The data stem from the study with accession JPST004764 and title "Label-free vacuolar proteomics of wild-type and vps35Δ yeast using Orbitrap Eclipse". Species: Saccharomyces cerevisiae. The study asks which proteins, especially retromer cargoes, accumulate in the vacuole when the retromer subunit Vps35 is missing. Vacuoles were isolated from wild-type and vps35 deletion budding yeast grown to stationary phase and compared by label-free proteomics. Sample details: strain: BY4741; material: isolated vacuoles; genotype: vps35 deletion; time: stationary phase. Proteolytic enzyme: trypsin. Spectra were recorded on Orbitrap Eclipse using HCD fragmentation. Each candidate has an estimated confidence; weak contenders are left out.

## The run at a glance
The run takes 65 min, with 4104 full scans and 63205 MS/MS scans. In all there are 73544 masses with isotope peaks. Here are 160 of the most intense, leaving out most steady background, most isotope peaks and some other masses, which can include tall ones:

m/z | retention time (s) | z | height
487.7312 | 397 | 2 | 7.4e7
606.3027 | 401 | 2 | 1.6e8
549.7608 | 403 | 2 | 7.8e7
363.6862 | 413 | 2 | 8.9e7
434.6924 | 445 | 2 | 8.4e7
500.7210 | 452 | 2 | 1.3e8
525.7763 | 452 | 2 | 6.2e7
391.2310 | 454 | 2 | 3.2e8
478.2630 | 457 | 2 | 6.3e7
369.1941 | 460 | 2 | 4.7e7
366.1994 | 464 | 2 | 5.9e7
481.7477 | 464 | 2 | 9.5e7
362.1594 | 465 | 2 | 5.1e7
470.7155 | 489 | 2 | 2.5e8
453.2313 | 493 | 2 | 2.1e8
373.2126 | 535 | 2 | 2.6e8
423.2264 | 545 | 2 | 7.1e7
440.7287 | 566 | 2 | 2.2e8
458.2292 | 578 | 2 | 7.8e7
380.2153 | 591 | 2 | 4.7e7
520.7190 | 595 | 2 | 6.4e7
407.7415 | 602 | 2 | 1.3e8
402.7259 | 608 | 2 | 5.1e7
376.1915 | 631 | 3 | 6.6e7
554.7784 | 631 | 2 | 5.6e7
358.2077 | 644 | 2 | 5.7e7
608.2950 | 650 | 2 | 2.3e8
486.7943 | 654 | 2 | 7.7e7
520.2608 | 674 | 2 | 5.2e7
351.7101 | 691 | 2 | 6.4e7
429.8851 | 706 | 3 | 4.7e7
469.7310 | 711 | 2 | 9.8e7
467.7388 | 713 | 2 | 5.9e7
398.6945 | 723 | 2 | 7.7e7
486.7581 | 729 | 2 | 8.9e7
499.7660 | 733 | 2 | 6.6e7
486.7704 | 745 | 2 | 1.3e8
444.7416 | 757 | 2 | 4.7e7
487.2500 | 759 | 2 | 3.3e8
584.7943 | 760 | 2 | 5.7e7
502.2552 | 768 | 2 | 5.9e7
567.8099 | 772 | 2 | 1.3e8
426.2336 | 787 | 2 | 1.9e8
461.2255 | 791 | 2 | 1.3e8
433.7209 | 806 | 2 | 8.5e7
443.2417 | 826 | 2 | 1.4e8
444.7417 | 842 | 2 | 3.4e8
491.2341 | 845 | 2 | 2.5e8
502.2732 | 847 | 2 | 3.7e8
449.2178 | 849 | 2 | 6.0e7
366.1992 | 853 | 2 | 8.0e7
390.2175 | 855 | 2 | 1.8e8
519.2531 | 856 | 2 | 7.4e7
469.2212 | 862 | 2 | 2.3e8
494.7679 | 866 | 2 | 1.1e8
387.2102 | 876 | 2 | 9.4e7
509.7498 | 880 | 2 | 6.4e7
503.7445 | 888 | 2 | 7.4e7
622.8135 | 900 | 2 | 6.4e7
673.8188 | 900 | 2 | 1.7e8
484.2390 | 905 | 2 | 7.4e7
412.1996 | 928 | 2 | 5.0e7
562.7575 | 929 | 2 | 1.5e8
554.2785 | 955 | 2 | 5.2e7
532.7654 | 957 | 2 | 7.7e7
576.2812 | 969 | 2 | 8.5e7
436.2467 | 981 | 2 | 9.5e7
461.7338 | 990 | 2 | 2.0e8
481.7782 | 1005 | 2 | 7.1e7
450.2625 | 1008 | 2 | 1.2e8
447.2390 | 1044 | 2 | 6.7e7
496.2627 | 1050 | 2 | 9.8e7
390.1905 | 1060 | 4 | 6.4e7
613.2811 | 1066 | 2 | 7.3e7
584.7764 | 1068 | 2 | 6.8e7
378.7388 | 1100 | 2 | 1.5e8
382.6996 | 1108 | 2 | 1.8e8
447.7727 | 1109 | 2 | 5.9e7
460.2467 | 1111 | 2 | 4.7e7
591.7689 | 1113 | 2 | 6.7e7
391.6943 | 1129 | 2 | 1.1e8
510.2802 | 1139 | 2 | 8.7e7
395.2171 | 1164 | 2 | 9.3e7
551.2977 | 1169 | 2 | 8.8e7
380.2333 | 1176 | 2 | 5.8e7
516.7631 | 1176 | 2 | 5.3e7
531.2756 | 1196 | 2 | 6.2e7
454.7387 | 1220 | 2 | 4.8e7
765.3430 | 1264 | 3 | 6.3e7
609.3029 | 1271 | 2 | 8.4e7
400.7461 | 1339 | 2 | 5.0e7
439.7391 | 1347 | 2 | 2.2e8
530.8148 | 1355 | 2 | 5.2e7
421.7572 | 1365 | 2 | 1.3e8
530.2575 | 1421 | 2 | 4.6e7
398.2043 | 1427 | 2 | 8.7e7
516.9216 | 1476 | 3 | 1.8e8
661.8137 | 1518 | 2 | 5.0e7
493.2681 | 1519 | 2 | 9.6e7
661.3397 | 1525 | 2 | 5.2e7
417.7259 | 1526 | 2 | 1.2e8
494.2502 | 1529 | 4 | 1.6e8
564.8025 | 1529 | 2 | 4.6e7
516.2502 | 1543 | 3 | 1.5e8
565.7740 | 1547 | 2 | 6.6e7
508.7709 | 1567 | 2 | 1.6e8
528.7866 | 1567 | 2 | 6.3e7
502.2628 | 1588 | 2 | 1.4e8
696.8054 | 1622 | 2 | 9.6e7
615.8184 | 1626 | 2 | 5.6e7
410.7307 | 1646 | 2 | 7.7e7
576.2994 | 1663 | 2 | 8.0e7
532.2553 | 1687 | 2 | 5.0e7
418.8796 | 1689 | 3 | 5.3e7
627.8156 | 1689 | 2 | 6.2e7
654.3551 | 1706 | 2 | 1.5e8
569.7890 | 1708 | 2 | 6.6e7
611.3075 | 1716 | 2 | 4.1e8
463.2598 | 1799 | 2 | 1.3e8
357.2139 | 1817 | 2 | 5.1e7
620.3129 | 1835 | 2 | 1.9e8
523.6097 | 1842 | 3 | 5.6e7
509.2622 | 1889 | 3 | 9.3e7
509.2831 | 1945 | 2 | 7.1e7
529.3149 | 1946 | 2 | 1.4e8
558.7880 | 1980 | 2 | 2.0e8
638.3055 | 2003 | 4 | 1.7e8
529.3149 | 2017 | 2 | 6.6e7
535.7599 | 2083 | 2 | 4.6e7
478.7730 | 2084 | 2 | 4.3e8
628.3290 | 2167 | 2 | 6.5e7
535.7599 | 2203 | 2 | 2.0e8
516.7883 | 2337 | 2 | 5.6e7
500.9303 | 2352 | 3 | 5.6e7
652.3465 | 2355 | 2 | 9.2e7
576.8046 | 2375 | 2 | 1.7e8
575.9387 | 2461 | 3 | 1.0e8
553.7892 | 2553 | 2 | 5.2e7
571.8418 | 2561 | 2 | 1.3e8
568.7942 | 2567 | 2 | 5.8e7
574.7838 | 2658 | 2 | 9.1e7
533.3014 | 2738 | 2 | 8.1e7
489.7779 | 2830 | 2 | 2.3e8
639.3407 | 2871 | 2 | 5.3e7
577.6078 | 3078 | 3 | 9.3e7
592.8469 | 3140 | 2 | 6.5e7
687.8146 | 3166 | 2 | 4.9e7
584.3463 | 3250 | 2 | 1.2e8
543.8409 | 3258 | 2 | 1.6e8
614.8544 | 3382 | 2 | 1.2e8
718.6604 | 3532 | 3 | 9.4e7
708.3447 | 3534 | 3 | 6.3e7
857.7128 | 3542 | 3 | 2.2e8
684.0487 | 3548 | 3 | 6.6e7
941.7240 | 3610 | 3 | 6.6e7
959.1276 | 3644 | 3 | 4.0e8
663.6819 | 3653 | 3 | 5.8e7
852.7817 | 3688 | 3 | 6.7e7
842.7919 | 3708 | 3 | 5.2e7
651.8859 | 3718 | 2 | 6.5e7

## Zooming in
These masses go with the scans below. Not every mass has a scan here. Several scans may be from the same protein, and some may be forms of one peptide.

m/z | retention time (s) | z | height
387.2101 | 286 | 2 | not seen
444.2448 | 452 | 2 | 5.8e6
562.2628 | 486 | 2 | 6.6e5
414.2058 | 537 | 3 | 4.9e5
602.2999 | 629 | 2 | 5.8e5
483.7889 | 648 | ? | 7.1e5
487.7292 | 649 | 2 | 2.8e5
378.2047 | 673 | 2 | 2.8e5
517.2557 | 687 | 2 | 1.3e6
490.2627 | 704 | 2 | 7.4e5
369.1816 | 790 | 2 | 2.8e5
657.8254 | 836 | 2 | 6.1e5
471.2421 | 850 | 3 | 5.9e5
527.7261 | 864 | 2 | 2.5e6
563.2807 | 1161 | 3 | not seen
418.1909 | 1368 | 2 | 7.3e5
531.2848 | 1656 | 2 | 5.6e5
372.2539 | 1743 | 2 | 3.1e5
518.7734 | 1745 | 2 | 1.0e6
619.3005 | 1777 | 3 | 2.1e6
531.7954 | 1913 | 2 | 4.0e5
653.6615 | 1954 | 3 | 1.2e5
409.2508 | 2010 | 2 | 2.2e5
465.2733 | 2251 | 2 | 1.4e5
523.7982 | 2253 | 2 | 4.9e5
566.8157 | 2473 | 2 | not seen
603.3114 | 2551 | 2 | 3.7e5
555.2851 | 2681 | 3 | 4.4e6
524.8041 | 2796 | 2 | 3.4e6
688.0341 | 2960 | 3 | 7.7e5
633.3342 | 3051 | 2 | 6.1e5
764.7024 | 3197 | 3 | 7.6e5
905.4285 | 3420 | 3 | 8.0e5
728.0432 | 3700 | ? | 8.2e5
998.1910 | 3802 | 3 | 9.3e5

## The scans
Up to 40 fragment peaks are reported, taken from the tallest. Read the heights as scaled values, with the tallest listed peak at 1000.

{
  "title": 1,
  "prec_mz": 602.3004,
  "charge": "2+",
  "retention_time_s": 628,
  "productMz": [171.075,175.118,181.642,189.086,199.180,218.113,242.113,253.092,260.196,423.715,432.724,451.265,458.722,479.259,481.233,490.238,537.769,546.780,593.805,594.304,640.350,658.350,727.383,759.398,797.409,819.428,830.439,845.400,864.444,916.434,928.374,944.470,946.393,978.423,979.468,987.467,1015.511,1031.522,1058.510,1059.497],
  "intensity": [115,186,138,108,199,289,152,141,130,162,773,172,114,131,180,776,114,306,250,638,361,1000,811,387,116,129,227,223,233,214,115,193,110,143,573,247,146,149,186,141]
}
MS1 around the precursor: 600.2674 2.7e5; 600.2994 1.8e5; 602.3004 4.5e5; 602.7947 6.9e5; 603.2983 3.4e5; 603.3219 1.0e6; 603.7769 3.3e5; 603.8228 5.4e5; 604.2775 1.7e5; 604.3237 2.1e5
Fragment matches:
mz,ion
175.118,y1
658.350,y6
759.398,y7
830.439,y8
944.470,y9
1015.511,y10
189.086,b2
171.075,b2-18
242.113,b3-18
Potential peptides:
1. STANATPVETGR (99%)
Source protein: Ubiquitin ligase-binding protein BUL1 (BUL1, P48524)

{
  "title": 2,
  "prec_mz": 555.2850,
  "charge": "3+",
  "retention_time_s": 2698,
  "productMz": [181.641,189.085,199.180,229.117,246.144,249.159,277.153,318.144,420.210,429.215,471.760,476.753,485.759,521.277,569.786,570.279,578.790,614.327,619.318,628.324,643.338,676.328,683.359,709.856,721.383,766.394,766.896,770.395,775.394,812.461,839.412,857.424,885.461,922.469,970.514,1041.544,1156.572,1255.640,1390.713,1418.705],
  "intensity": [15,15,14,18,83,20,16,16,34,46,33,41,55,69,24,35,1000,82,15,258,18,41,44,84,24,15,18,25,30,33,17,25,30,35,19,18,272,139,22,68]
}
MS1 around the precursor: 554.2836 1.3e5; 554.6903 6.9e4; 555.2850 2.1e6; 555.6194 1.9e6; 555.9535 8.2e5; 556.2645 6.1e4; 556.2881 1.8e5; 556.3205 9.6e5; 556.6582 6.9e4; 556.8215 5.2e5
Fragment matches:
mz,ion
246.144,y2
570.279,b4
683.359,b5
770.395,b6
857.424,b7
429.215,b7^2
970.514,b8
485.759,b8^2
1041.544,b9
521.277,b9^2
1156.572,b10
578.790,b10^2
1255.640,b11
628.324,b11^2
1418.705,b12
709.856,b12^2
766.394,b13^2
229.117,y2-17
676.328,y6-18
839.412,b7-18
420.210,b7-18^2
476.753,b8-18^2
569.786,b10-18^2
619.318,b11-18^2
1390.713,a12
249.159,int. YI-28
277.153,int. YI
766.896,b13^2 M+1
Potential peptides:
1. FRHELSSLADVYIN (99%)
Source protein: Phosphoglycerate kinase (PGK1, P00560)

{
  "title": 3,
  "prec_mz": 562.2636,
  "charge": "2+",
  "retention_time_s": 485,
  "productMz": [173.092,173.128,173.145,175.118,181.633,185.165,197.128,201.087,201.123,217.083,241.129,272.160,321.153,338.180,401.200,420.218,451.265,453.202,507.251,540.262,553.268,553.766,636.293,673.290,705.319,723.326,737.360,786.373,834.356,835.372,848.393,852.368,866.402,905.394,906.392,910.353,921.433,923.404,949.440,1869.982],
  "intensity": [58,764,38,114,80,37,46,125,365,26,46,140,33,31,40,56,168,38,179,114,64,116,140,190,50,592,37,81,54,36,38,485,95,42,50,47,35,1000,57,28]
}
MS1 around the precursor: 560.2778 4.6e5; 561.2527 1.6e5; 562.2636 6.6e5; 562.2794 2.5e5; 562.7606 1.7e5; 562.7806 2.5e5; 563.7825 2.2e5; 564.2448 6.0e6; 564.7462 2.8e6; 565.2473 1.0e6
Fragment matches:
mz,ion
175.118,y1
420.218,y4
507.251,y5
636.293,y6
723.326,y7
852.368,y8
923.404,y9
201.123,b2
272.160,b3
401.200,b4
705.319,y7-18
834.356,y8-18
905.394,y9-18
453.202,y9-18^2
173.128,a2
173.092,int. AE-28
201.087,int. AE
217.083,int. ES
Potential peptides:
1. SLAESESTGSR (99%)
Source protein: Golgi apparatus membrane protein TVP38 (TVP38, P36164)

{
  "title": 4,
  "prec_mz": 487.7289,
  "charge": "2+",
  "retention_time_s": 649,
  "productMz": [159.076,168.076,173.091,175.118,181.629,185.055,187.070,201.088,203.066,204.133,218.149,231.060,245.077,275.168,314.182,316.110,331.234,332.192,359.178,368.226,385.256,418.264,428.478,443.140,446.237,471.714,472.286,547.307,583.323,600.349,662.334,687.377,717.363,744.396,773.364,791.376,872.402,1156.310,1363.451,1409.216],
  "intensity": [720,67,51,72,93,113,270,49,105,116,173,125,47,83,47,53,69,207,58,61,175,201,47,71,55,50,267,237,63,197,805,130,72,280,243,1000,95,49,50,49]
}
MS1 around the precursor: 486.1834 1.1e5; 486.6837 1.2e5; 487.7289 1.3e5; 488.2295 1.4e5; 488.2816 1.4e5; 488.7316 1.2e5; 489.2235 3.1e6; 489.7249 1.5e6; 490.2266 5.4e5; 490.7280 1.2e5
Fragment matches:
mz,ion
175.118,y1
385.256,y3
472.286,y4
600.349,y5
687.377,y6
744.396,y7
231.060,b2
368.226,y3-17
583.323,y5-17
203.066,a2
Potential peptides:
1. DDGSQSPIR (99%)
Source protein: Peroxisomal membrane protein PEX25 (PEX25, Q02969)

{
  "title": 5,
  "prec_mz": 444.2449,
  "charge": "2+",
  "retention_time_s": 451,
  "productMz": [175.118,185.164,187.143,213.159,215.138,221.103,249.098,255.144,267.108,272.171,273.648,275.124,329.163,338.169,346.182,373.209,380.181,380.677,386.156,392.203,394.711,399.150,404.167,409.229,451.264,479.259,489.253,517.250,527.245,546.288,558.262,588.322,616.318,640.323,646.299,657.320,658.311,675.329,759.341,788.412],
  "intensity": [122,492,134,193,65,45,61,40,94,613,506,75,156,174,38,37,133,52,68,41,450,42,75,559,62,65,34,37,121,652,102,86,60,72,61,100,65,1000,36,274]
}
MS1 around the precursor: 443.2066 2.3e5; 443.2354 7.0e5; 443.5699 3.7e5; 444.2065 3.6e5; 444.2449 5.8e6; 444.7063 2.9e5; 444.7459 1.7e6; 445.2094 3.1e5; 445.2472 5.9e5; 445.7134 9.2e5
Fragment matches:
mz,ion
175.118,y1
272.171,y2
409.229,y3
546.288,y4
273.648,y4^2
675.329,y5
338.169,y5^2
788.412,y6
394.711,y6^2
213.159,b2
479.259,b4
616.318,b5
255.144,y2-17
392.203,y3-17
657.320,y5-18
329.163,y5-18^2
185.164,a2
451.264,a4
588.322,a5
249.098,int. EH-18
267.108,int. EH
275.124,int. HH
386.156,int. EHH-18
404.167,int. EHH
517.250,int. LEHH
Potential peptides:
1. VLEHHPR (99%)
Source protein: Phosphoglycerate kinase (PGK1, P00560)

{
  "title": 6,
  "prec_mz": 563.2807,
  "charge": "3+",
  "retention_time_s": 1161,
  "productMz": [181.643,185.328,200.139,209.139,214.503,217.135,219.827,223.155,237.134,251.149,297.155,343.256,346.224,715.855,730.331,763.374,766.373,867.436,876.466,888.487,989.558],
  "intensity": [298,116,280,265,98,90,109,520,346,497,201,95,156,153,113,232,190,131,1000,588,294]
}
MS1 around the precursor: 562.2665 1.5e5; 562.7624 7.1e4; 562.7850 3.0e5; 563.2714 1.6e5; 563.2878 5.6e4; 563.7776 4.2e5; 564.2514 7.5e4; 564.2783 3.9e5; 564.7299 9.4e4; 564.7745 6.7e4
Fragment matches: -
Potential peptides: no reliable match

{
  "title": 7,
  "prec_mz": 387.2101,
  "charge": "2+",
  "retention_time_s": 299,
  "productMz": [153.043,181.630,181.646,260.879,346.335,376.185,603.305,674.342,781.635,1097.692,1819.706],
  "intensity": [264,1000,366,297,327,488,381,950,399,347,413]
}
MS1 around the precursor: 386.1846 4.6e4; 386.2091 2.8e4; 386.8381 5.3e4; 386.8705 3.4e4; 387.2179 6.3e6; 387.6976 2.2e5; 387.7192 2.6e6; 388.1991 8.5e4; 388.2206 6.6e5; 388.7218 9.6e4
Fragment matches:
mz,ion
376.185,y4
603.305,y6
674.342,y7
Potential peptides:
1. VALNGGDK (90%)
Source protein: Lysophosphatidic acid:oleoyl-CoA acyltransferase 1 (LOA1, Q06508)

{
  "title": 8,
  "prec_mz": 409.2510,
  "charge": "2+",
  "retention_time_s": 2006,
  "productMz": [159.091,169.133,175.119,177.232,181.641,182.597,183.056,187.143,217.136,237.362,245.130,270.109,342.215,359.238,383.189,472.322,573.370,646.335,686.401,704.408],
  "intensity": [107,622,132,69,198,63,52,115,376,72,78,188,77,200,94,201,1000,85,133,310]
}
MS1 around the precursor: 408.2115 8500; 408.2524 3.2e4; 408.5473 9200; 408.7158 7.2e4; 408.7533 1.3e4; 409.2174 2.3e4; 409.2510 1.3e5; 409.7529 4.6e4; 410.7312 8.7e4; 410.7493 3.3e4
Fragment matches:
mz,ion
175.119,y1
359.238,y3
472.322,y4
573.370,y5
704.408,y6
245.130,b2
342.215,y3-17
686.401,y6-18
217.136,a2
Potential peptides:
1. LMTIAIR (99%)
Source protein: Replication factor C subunit 1 (RFC1, P38630)

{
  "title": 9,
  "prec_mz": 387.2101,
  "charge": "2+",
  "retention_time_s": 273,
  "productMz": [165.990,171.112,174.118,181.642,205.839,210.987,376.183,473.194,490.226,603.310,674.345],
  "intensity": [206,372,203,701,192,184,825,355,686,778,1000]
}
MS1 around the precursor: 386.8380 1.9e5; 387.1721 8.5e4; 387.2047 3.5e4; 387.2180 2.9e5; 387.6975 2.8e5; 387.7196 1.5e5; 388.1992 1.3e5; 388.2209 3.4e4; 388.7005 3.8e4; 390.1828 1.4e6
Same precursor as scan 7 and at about the same time. Recurring here: scan 7's y4, y6 and y7.
Fragment matches:
mz,ion
376.183,y4
490.226,y5
603.310,y6
674.345,y7
171.112,b2
473.194,y5-17
Potential peptides:
1. VALNGGDK (99%)
Source protein: Lysophosphatidic acid:oleoyl-CoA acyltransferase 1 (LOA1, Q06508)

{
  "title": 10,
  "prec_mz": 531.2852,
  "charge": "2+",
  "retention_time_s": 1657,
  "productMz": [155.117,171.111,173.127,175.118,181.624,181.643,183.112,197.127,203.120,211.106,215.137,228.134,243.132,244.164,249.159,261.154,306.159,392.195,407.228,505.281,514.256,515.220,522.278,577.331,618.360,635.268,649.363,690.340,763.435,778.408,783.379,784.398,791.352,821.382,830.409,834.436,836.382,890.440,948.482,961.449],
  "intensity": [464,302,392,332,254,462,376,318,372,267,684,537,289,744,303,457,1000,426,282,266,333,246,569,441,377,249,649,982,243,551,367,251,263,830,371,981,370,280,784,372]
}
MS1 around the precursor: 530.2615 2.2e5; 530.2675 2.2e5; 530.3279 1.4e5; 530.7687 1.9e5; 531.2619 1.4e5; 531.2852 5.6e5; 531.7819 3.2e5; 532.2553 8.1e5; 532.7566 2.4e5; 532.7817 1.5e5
Fragment matches:
mz,ion
261.154,y2
392.195,y3
505.281,y4
618.360,y5
834.436,y7
948.482,y8
228.134,b2
211.106,b2-17
784.398,b7-17
522.278,parent-18^2
Potential peptides:
1. LNSELLMNK (99%)
Source protein: Ubiquitin ligase-binding protein BUL1 (BUL1, P48524)

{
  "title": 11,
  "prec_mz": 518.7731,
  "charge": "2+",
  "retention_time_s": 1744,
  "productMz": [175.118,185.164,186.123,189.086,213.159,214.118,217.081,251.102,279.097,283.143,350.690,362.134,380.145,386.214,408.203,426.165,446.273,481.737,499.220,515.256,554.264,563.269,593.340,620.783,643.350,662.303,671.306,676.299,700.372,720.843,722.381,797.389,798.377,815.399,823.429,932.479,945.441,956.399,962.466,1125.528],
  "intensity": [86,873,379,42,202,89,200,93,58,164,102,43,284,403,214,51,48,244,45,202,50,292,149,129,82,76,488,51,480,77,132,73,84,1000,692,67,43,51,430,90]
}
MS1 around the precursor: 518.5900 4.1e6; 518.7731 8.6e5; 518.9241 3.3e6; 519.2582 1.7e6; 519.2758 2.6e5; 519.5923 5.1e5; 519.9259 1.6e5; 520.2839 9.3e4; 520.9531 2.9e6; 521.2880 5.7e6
Fragment matches:
mz,ion
175.118,y1
446.273,y4
593.340,y5
722.381,y6
823.429,y7
214.118,b2
186.123,a2
Potential peptides:
1. NVTEFSIAR (99%)
Source protein: Vacuolar basic amino acid transporter 1 (VBA1, Q04301)

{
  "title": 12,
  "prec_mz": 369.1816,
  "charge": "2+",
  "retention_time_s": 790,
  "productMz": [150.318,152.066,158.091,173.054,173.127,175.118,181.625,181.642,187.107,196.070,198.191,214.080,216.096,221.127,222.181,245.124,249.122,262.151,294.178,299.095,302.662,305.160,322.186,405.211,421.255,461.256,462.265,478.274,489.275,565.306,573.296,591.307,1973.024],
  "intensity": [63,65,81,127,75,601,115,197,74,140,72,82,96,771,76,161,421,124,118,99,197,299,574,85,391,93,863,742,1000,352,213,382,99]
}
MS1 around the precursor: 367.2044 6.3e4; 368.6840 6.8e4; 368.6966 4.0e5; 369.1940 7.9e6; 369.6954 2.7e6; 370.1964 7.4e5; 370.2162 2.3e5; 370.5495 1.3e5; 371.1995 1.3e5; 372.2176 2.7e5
Fragment matches:
mz,ion
175.118,y1
322.186,y2
421.255,y3
478.274,y4
565.306,y5
173.054,b2
158.091,y1-17
305.160,y2-17
302.662,y6-18^2
299.095,b4-18
Potential peptides:
1. DGSGVFR (99%)
Source protein: Replication factor C subunit 1 (RFC1, P38630)

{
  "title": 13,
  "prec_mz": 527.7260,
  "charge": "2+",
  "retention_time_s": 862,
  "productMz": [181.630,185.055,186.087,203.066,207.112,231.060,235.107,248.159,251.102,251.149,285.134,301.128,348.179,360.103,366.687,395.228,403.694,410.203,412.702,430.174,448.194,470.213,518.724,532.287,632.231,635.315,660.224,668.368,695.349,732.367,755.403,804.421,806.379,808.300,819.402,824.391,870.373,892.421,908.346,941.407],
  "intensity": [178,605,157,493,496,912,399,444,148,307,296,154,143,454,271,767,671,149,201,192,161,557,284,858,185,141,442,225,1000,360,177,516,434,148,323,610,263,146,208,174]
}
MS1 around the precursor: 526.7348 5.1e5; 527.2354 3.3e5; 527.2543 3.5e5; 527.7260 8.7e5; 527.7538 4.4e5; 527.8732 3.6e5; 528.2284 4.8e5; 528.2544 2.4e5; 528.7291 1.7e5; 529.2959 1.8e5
Fragment matches:
mz,ion
248.159,y2
395.228,y3
532.287,y4
695.349,y5
348.179,y5^2
824.391,y6
412.702,y6^2
470.213,y7^2
231.060,b2
360.103,b3
660.224,b5
908.346,b7
806.379,y6-18
403.694,y6-18^2
203.066,a2
632.231,a5
518.724,parent-18^2
285.134,int. HF
301.128,int. YH
430.174,int. EYH
448.194,int. YHF
Potential peptides:
1. DDEYHFTK (99%)
Source protein: Vacuolar basic amino acid transporter 1 (VBA1, Q04301)

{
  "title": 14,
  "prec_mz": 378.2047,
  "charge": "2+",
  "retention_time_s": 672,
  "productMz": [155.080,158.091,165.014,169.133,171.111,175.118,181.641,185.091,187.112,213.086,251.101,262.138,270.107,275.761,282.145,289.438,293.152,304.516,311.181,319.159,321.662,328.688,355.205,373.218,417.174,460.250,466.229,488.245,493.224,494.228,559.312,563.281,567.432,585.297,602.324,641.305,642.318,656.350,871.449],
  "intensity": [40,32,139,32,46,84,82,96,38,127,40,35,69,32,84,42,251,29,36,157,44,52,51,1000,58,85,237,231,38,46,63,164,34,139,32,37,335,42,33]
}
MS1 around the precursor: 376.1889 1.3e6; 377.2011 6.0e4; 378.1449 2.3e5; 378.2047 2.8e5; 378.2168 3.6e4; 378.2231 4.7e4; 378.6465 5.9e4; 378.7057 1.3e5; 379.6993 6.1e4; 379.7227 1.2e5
Fragment matches:
mz,ion
175.118,y1
373.218,y3
488.245,y4
585.297,y5
293.152,y5^2
642.318,y6
321.662,y6^2
171.111,b2
158.091,y1-17
355.205,y3-18
563.281,b6-18
155.080,int. GP
185.091,int. PD-28
213.086,int. PD
270.107,int. GPD
Potential peptides:
1. LGPDPTR (99%)
Source protein: Pre-mRNA polyadenylation factor FIP1 (FIP1, P45976)

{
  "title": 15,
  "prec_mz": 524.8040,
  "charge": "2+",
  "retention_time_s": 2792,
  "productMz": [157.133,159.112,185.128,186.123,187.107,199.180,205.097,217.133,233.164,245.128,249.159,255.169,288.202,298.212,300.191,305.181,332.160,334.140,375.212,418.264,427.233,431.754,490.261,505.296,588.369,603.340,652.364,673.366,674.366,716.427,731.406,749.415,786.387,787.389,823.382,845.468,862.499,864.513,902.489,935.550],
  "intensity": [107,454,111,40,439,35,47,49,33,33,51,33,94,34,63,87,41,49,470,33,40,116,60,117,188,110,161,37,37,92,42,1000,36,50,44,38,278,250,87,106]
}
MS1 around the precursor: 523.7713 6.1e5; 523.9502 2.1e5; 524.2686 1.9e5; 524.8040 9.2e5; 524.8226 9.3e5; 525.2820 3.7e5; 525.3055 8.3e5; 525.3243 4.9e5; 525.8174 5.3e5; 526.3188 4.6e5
Fragment matches:
mz,ion
305.181,y3
418.264,y4
505.296,y5
652.364,y6
749.415,y7
375.212,y7^2
862.499,y8
431.754,y8^2
187.107,b2
300.191,b3
845.468,b8
902.489,b9
186.123,y2-18
731.406,y7-18
159.112,a2
217.133,int. PF-28
245.128,int. PF
332.160,int. PFS
Potential peptides:
1. SVLPFSITGK (99%)
Source protein: Lysophosphatidic acid:oleoyl-CoA acyltransferase 1 (LOA1, Q06508)
Probable second peptide in the scan: FGELLSDIR [z=2] - b2 205.097, y2 288.202, b3 334.140, y4 490.261, y5 603.340, y6 716.427

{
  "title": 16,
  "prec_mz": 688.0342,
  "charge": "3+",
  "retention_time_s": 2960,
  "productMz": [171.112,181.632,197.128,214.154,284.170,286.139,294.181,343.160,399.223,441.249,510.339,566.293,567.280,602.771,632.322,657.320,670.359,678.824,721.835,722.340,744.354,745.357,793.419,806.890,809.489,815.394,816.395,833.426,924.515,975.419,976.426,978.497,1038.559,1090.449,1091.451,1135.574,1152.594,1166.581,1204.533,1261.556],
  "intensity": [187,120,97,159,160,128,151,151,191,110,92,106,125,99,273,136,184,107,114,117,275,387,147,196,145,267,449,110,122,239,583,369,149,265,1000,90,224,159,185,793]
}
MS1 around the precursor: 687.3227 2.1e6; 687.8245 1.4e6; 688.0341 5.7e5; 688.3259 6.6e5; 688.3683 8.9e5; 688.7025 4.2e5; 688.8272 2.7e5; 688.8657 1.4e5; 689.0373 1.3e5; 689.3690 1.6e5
Fragment matches:
mz,ion
284.170,y2
510.339,y4
809.489,y7
924.515,y8
1038.559,y9
1152.594,y10
1135.574,y10-17
566.293,b5-18
567.280,b5-17
793.419,b7-18
214.154,a2
Potential peptides:
1. QLLNDLNVNNDAEVLIHK (90%)
Source protein: Peroxisomal membrane protein PEX25 (PEX25, Q02969)

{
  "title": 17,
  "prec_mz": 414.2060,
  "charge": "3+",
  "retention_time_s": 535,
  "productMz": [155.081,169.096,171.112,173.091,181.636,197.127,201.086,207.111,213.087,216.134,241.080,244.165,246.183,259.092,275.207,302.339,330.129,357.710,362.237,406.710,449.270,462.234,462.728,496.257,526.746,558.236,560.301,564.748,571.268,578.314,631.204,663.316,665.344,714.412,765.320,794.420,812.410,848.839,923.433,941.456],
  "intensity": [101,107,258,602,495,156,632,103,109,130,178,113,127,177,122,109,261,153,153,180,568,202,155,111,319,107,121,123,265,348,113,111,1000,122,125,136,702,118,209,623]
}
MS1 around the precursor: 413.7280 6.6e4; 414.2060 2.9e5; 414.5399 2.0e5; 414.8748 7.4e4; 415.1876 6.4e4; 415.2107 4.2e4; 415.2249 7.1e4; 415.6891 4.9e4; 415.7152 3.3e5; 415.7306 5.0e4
Fragment matches:
mz,ion
275.207,y2
362.237,y3
449.270,y4
578.314,y5
665.344,y6
812.410,y7
406.710,y7^2
941.456,y8
571.268,y10^2
171.112,b2
216.134,y4-18^2
560.301,y5-18
526.746,y9-18^2
173.091,int. AE-28
201.086,int. AE
241.080,int. EE-18
259.092,int. EE
330.129,int. AEE
Potential peptides:
1. VAEEFSESSKK (99%)
Source protein: Vacuolar basic amino acid transporter 1 (VBA1, Q04301)

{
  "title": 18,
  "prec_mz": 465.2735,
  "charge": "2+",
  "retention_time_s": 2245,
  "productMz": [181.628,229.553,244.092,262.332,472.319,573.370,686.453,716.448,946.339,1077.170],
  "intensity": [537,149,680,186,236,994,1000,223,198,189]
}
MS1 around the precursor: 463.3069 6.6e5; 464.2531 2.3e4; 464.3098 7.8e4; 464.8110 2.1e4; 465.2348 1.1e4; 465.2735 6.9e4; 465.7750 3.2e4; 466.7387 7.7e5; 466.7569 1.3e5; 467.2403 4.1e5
Fragment matches:
mz,ion
472.319,y4
573.370,y5
686.453,y6
244.092,b2
Potential peptides:
1. DQLTLALR (90%)
Source protein: Alcohol O-acetyltransferase 1 (ATF1, P40353)

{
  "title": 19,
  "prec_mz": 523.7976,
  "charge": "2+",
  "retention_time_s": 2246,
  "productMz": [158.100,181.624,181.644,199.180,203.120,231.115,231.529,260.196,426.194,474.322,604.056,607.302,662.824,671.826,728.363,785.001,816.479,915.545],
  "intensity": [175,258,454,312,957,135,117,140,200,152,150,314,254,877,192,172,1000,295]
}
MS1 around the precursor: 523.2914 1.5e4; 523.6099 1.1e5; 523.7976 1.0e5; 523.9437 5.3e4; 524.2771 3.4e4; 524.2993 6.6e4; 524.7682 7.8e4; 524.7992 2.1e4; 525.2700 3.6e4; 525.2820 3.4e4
Fragment matches:
mz,ion
260.196,y2
474.322,y4
816.479,y7
915.545,y8
231.115,b2
203.120,a2
Potential peptides:
1. MVDNITILK (99%)
Source protein: Peroxisomal membrane protein PEX25 (PEX25, Q02969)

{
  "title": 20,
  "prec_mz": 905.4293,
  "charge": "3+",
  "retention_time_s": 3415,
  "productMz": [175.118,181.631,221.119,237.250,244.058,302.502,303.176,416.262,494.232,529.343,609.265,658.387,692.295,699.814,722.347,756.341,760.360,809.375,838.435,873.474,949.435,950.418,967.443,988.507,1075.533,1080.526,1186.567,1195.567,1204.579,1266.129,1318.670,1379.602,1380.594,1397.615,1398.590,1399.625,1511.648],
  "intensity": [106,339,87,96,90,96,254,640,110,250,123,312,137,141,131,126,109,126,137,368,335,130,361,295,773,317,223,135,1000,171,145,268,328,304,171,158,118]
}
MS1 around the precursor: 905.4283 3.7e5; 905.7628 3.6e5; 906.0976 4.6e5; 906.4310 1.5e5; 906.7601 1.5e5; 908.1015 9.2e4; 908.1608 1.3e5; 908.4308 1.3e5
Fragment matches:
mz,ion
175.118,y1
303.176,y2
416.262,y3
529.343,y4
658.387,y5
873.474,y7
988.507,y8
1075.533,y9
1204.579,y10
760.360,y13^2
494.232,b5
609.265,b6
722.347,b7
809.375,b8
967.443,b10
1080.526,b11
1195.567,b12
1397.615,b14
1186.567,y10-18
949.435,b10-18
1379.602,b14-18
1380.594,b14-18 M+1
Potential peptides:
1. DIHGADLSGTIDDSIESDSQEILQR (99%)
Source protein: Ubiquitin ligase-binding protein BUL1 (BUL1, P48524)

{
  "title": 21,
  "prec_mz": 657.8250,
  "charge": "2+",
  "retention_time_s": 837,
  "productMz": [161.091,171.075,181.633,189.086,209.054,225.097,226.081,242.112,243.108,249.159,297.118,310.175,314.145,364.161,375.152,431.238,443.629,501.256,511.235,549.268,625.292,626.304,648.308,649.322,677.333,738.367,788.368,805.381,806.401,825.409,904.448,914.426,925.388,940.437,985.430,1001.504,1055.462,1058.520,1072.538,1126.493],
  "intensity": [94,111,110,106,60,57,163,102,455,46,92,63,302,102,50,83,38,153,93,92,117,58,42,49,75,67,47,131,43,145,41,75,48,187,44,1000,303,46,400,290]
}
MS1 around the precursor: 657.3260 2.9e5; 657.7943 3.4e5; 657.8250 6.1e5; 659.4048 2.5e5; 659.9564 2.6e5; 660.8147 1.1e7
Fragment matches:
mz,ion
549.268,y4
677.333,y5
805.381,y6
904.448,y7
1001.504,y8
501.256,y8^2
1072.538,y9
243.108,b2
314.145,b3
1055.462,b9
225.097,b2-18
226.081,b2-17
297.118,b3-17
Potential peptides:
1. NQAPVQQEC[Carbamidomethyl]LK (99%)
Source protein: Alcohol O-acetyltransferase 1 (ATF1, P40353)
Probable second peptide in the scan: STADDSLNNSYK [z=2] - b2 189.086, y2 310.175, b4 375.152, y5 625.292, y7 825.409, y8 940.437, y10 1126.493

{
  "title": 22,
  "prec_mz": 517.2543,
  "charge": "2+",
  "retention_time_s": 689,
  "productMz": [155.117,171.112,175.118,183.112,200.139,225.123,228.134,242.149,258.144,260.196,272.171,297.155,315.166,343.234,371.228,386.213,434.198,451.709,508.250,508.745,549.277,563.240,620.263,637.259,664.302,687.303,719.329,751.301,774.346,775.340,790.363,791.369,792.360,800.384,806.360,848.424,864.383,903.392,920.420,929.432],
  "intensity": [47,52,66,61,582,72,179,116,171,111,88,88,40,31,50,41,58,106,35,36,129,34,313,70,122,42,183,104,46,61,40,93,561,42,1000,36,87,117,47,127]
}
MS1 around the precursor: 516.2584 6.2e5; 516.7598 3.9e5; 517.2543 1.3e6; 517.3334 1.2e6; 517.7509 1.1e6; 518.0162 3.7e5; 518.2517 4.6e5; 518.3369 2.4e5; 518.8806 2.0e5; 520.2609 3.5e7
Fragment matches:
mz,ion
175.118,y1
272.171,y2
386.213,y3
549.277,y4
664.302,y5
792.360,y6
920.420,y7
242.149,b2
774.346,y6-18
775.340,y6-17
903.392,y7-17
451.709,y7-18^2
225.123,b2-17
508.250,parent-18^2
508.745,parent-17^2
Potential peptides:
1. LQQDYNPR (99%)
Source protein: Pre-mRNA polyadenylation factor FIP1 (FIP1, P45976)

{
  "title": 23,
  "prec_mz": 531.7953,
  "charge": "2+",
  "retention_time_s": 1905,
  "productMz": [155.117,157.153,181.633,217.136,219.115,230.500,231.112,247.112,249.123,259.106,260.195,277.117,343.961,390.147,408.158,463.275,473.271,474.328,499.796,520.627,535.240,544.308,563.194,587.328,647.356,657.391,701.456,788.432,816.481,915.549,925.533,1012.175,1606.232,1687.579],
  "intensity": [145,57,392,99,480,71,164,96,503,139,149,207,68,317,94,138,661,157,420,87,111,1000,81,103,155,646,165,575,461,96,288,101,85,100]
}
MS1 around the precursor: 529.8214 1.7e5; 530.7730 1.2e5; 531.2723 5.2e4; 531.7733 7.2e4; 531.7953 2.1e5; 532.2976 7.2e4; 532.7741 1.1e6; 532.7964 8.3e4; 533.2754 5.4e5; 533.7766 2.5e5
Compared with scan 19, this peptide measures about 16.00 Da heavier. The peaks in common include scan 19's y2, y4, y7 and y8. Shifted by that mass: that scan's b2 to 247.112.
Fragment matches:
mz,ion
260.195,y2
474.328,y4
701.456,y6
816.481,y7
915.549,y8
247.112,b2
219.115,a2
499.796,parent-64^2
Potential peptides:
1. M[Oxidation]VDNITILK (99%)
Source protein: Peroxisomal membrane protein PEX25 (PEX25, Q02969)

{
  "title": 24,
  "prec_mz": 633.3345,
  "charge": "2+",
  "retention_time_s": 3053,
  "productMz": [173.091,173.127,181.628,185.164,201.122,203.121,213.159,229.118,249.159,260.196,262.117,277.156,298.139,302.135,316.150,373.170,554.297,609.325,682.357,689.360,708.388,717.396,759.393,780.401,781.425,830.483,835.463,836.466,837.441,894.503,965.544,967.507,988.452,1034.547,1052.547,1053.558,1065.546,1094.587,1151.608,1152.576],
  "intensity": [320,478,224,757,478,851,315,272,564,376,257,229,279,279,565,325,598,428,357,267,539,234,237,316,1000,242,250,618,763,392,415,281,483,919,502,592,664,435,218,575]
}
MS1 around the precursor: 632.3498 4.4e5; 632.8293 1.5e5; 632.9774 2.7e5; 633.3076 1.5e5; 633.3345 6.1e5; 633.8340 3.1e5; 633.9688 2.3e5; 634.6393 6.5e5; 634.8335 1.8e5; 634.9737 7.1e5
Fragment matches:
mz,ion
260.196,y2
609.325,y5
708.388,y6
837.441,y7
1065.546,y9
1152.576,y10
201.122,b2
316.150,b3
298.139,b3-18
988.452,b9-18
173.127,a2
Potential peptides:
1. LSDLEVSFDLK (99%)
Source protein: Actin-interacting protein 1 (AIP1, P46680)

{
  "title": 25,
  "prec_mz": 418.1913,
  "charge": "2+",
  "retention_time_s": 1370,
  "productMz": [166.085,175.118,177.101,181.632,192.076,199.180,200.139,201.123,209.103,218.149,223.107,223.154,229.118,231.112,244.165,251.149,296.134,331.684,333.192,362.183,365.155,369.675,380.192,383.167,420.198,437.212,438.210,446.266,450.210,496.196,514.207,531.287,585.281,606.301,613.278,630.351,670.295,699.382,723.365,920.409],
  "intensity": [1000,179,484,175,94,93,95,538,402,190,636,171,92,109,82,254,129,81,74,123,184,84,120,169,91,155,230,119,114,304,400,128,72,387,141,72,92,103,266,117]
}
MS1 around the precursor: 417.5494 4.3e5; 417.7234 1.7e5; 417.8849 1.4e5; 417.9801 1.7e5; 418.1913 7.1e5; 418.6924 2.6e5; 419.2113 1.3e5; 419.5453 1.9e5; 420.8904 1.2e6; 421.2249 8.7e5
Fragment matches:
mz,ion
166.085,y1
223.107,y2
209.103,b2
296.134,b3
383.167,b4
514.207,b5
613.278,b6
670.295,b7
365.155,b4-18
496.196,b5-18
585.281,a6
Potential peptides:
1. AHSSMVGF (99%)
Source protein: Phosphoglycerate kinase (PGK1, P00560)

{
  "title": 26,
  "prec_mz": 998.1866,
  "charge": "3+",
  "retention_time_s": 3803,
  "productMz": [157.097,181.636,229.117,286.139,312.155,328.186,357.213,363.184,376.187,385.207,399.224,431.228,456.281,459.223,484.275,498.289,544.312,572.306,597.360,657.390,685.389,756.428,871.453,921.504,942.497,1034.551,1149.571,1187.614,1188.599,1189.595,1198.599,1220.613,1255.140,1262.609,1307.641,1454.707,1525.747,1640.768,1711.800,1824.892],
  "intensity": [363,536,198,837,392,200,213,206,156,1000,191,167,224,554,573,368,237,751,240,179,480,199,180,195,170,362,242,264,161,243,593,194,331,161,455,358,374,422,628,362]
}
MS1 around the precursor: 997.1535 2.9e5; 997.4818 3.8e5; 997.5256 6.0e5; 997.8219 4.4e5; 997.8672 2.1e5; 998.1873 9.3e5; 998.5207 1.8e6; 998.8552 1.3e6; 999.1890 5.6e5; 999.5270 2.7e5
Fragment matches:
mz,ion
363.184,y3
1034.551,y9
1149.571,y10
1220.613,y11
1307.641,y12
1454.707,y13
1525.747,y14
1640.768,y15
1711.800,y16
1824.892,y17
1198.599,y22^2
1255.140,y23^2
157.097,b2
286.139,b3
385.207,b4
484.275,b5
597.360,b6
1189.595,y22-18^2
357.213,a4
456.281,a5
229.117,int. VE
312.155,int. PVD
328.186,int. VEV
376.187,int. DFI
459.223,int. PVDF
572.306,int. PVDFI
685.389,int. PVDFII
Potential peptides:
1. GVEVVLPVDFIIADAFSADANTK[Carbamidomethyl]TVTDK (65%)
Source protein: Phosphoglycerate kinase (PGK1, P00560), if the peptide is right

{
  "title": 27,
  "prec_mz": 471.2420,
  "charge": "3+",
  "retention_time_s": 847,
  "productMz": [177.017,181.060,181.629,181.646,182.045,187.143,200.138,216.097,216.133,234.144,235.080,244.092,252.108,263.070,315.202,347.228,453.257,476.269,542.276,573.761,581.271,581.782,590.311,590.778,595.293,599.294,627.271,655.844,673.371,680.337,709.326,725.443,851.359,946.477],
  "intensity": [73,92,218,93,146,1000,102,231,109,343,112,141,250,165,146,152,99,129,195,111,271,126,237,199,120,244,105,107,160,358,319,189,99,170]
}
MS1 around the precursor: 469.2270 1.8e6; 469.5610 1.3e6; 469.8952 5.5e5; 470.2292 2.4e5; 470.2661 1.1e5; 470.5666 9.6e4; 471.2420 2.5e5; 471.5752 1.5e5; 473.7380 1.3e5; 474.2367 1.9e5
Fragment matches:
mz,ion
234.144,y2
347.228,y3
476.269,y4
590.311,y5
946.477,y8
542.276,y9^2
599.294,y10^2
655.844,y11^2
595.293,b5
709.326,b6
216.133,y2-18
590.778,y10-17^2
581.271,b10-17^2
187.143,a2
216.097,int. EN-28
244.092,int. EN
252.108,int. NH
Potential peptides:
1. TINHENINEISK (99%)
Source protein: Replication factor C subunit 1 (RFC1, P38630)

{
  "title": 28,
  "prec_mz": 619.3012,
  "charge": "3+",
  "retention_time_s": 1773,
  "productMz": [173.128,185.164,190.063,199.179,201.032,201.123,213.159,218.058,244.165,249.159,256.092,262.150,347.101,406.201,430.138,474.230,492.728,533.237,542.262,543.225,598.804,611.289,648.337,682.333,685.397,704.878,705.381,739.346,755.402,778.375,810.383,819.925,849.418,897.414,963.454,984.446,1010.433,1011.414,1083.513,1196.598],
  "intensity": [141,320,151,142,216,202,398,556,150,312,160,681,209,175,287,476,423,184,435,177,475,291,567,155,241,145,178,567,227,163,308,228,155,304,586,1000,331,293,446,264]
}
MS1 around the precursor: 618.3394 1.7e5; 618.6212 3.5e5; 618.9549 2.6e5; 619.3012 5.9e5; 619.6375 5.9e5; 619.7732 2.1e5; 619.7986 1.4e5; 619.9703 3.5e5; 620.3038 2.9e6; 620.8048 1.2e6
Fragment matches:
mz,ion
262.150,y2
474.230,y4
611.289,y5
739.346,y7
810.383,y8
897.414,y9
984.446,y10
492.728,y10^2
1083.513,y11
542.262,y11^2
1196.598,y12
598.804,y12^2
648.337,y13^2
704.878,y14^2
755.402,y15^2
819.925,y16^2
218.058,b2
347.101,b3
430.138,b4-18
543.225,b5-18
190.063,a2
185.164,int. IV-28
213.159,int. IV
705.381,y14^2 M+1
Potential peptides:
1. GC[Carbamidomethyl]ETIVLVSSAGAHPDSR (99%)
Source protein: Protein FMP52, mitochondrial (FMP52, P40008)

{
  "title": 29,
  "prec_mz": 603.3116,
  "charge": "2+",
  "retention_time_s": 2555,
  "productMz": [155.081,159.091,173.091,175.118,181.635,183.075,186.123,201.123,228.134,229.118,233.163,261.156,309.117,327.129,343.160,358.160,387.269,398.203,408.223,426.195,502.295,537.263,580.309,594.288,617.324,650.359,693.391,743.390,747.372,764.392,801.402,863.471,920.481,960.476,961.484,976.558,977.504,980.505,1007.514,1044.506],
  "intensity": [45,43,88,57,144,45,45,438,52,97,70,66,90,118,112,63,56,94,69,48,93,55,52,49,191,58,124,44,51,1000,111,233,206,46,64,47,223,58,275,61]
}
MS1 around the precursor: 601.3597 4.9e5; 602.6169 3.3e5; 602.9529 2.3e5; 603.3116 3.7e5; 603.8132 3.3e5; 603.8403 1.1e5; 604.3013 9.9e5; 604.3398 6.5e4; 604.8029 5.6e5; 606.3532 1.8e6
Fragment matches:
mz,ion
261.156,y2
408.223,y3
537.263,y4
650.359,y5
764.392,y6
863.471,y7
977.504,y8
229.118,b2
343.160,b3
747.372,y6-17
960.476,y8-17
201.123,a2
228.134,int. IN
Potential peptides:
1. DINVNLEFNK (99%)
Source protein: Ubiquitin ligase-binding protein BUL1 (BUL1, P48524)

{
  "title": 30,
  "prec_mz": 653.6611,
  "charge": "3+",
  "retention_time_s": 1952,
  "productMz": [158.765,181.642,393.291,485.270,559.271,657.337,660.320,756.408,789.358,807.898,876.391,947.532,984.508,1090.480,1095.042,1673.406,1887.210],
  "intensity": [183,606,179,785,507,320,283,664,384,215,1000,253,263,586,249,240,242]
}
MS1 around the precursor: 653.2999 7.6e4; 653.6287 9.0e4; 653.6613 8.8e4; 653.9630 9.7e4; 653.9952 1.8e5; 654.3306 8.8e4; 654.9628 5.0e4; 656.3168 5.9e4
Fragment matches:
mz,ion
559.271,y5
660.320,y6
789.358,y7
876.391,y8
1090.480,y10
657.337,b6
756.408,b7
984.508,b9
Potential peptides:
1. KMPVSNVIDVSETPEGEK (90%)
Source protein: Replication factor C subunit 1 (RFC1, P38630)

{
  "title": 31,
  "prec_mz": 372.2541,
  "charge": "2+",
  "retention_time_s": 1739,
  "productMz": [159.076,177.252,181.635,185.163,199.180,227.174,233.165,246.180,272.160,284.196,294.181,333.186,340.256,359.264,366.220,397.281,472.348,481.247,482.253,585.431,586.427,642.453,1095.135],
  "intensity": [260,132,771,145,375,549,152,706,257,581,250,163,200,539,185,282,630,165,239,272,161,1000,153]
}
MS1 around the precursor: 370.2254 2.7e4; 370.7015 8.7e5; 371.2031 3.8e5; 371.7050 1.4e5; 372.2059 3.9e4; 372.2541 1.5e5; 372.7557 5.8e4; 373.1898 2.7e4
Fragment matches:
mz,ion
246.180,y2
359.264,y3
472.348,y4
585.431,y5
642.453,y6
159.076,b2
272.160,b3
199.180,int. LI-28
227.174,int. LI
284.196,int. GLI
340.256,int. LIL
397.281,int. GLIL
Potential peptides:
1. TGLILVK (99%)
Source protein: Ubiquitin ligase-binding protein BUL1 (BUL1, P48524)

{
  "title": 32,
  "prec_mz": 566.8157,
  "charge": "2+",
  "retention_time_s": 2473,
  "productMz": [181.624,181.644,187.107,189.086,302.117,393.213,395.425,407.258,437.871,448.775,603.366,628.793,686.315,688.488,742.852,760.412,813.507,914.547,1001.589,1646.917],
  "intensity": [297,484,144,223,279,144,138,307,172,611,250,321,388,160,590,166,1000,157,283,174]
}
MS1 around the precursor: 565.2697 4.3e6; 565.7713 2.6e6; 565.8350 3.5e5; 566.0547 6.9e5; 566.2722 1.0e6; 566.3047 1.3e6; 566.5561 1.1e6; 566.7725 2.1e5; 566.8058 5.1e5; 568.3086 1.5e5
Fragment matches:
mz,ion
603.366,y5
813.507,y7
407.258,y7^2
914.547,y8
1001.589,y9
448.775,y8-18^2
302.117,b3-18
189.086,int. ST
Potential peptides:
1. MSTPIEITIK (90%)
Source protein: Ubiquitin ligase-binding protein BUL1 (BUL1, P48524)

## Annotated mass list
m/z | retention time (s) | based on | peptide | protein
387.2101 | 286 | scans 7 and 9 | VALNGGDK | LOA1
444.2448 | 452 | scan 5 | VLEHHPR | PGK1
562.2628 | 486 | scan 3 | SLAESESTGSR | TVP38
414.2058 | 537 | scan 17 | VAEEFSESSKK | VBA1
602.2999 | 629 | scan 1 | STANATPVETGR | BUL1
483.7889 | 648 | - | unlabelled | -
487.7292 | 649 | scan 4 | DDGSQSPIR | PEX25
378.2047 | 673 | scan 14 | LGPDPTR | FIP1
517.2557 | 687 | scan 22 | LQQDYNPR | FIP1
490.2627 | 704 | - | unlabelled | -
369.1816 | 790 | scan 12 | DGSGVFR | RFC1
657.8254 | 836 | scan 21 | NQAPVQQEC[Carbamidomethyl]LK | ATF1
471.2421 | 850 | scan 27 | TINHENINEISK | RFC1
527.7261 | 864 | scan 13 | DDEYHFTK | VBA1
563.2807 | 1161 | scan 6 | unlabelled | -
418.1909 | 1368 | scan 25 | AHSSMVGF | PGK1
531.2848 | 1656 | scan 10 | LNSELLMNK | BUL1
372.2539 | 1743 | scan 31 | TGLILVK | BUL1
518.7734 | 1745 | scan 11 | NVTEFSIAR | VBA1
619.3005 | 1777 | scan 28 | GC[Carbamidomethyl]ETIVLVSSAGAHPDSR | FMP52
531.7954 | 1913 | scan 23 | M[Oxidation]VDNITILK | PEX25
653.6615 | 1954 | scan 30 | KMPVSNVIDVSETPEGEK | RFC1
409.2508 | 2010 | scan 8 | LMTIAIR | RFC1
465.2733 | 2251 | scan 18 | DQLTLALR | ATF1
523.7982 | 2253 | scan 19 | MVDNITILK | PEX25
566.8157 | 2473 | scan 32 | MSTPIEITIK | BUL1
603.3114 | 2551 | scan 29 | DINVNLEFNK | BUL1
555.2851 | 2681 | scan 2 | FRHELSSLADVYIN | PGK1
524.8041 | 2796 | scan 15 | SVLPFSITGK | LOA1
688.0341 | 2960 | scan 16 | QLLNDLNVNNDAEVLIHK | PEX25
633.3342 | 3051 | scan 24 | LSDLEVSFDLK | AIP1
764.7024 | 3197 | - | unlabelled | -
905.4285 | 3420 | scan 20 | DIHGADLSGTIDDSIESDSQEILQR | BUL1
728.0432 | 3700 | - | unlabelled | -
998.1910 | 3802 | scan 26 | GVEVVLPVDFIIADAFSADANTK[Carbamidomethyl]TVTDK (uncertain) | PGK1, if the peptide is right

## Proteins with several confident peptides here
- Scans 1, 10, 20, 29, 31 and 32: 6 peptides of Ubiquitin ligase-binding protein BUL1 (BUL1, P48524). These scans cover residues 106-117, 251-260, 533-557, 656-662, 755-763 and 920-929 of its 976 residues.
- Scans 2, 5 and 25: 3 peptides of Phosphoglycerate kinase (PGK1, P00560). These scans cover residues 50-56, 148-161 and 170-177 of its 416 residues. Scan 26 may belong here too.
- Scans 4, 16, 19 and 23: 3 peptides of Peroxisomal membrane protein PEX25 (PEX25, Q02969). These scans cover residues 69-77, 299-307 and 309-326 of its 394 residues.
- Scans 7, 9 and 15: 2 peptides of Lysophosphatidic acid:oleoyl-CoA acyltransferase 1 (LOA1, Q06508). These scans cover residues 178-187 and 264-271 of its 300 residues.
- Scans 8, 12, 27 and 30: 4 peptides of Replication factor C subunit 1 (RFC1, P38630). These scans cover residues 51-68, 341-347, 487-493 and 530-541 of its 861 residues.
- Scans 11, 13 and 17: 3 peptides of Vacuolar basic amino acid transporter 1 (VBA1, Q04301). These scans cover residues 63-73, 123-131 and 489-496 of its 562 residues.
- Scans 14 and 22: 2 peptides of Pre-mRNA polyadenylation factor FIP1 (FIP1, P45976). These scans cover residues 87-93 and 220-227 of its 327 residues.
- Scans 18 and 21: 2 peptides of Alcohol O-acetyltransferase 1 (ATF1, P40353). These scans cover residues 8-18 and 61-68 of its 525 residues.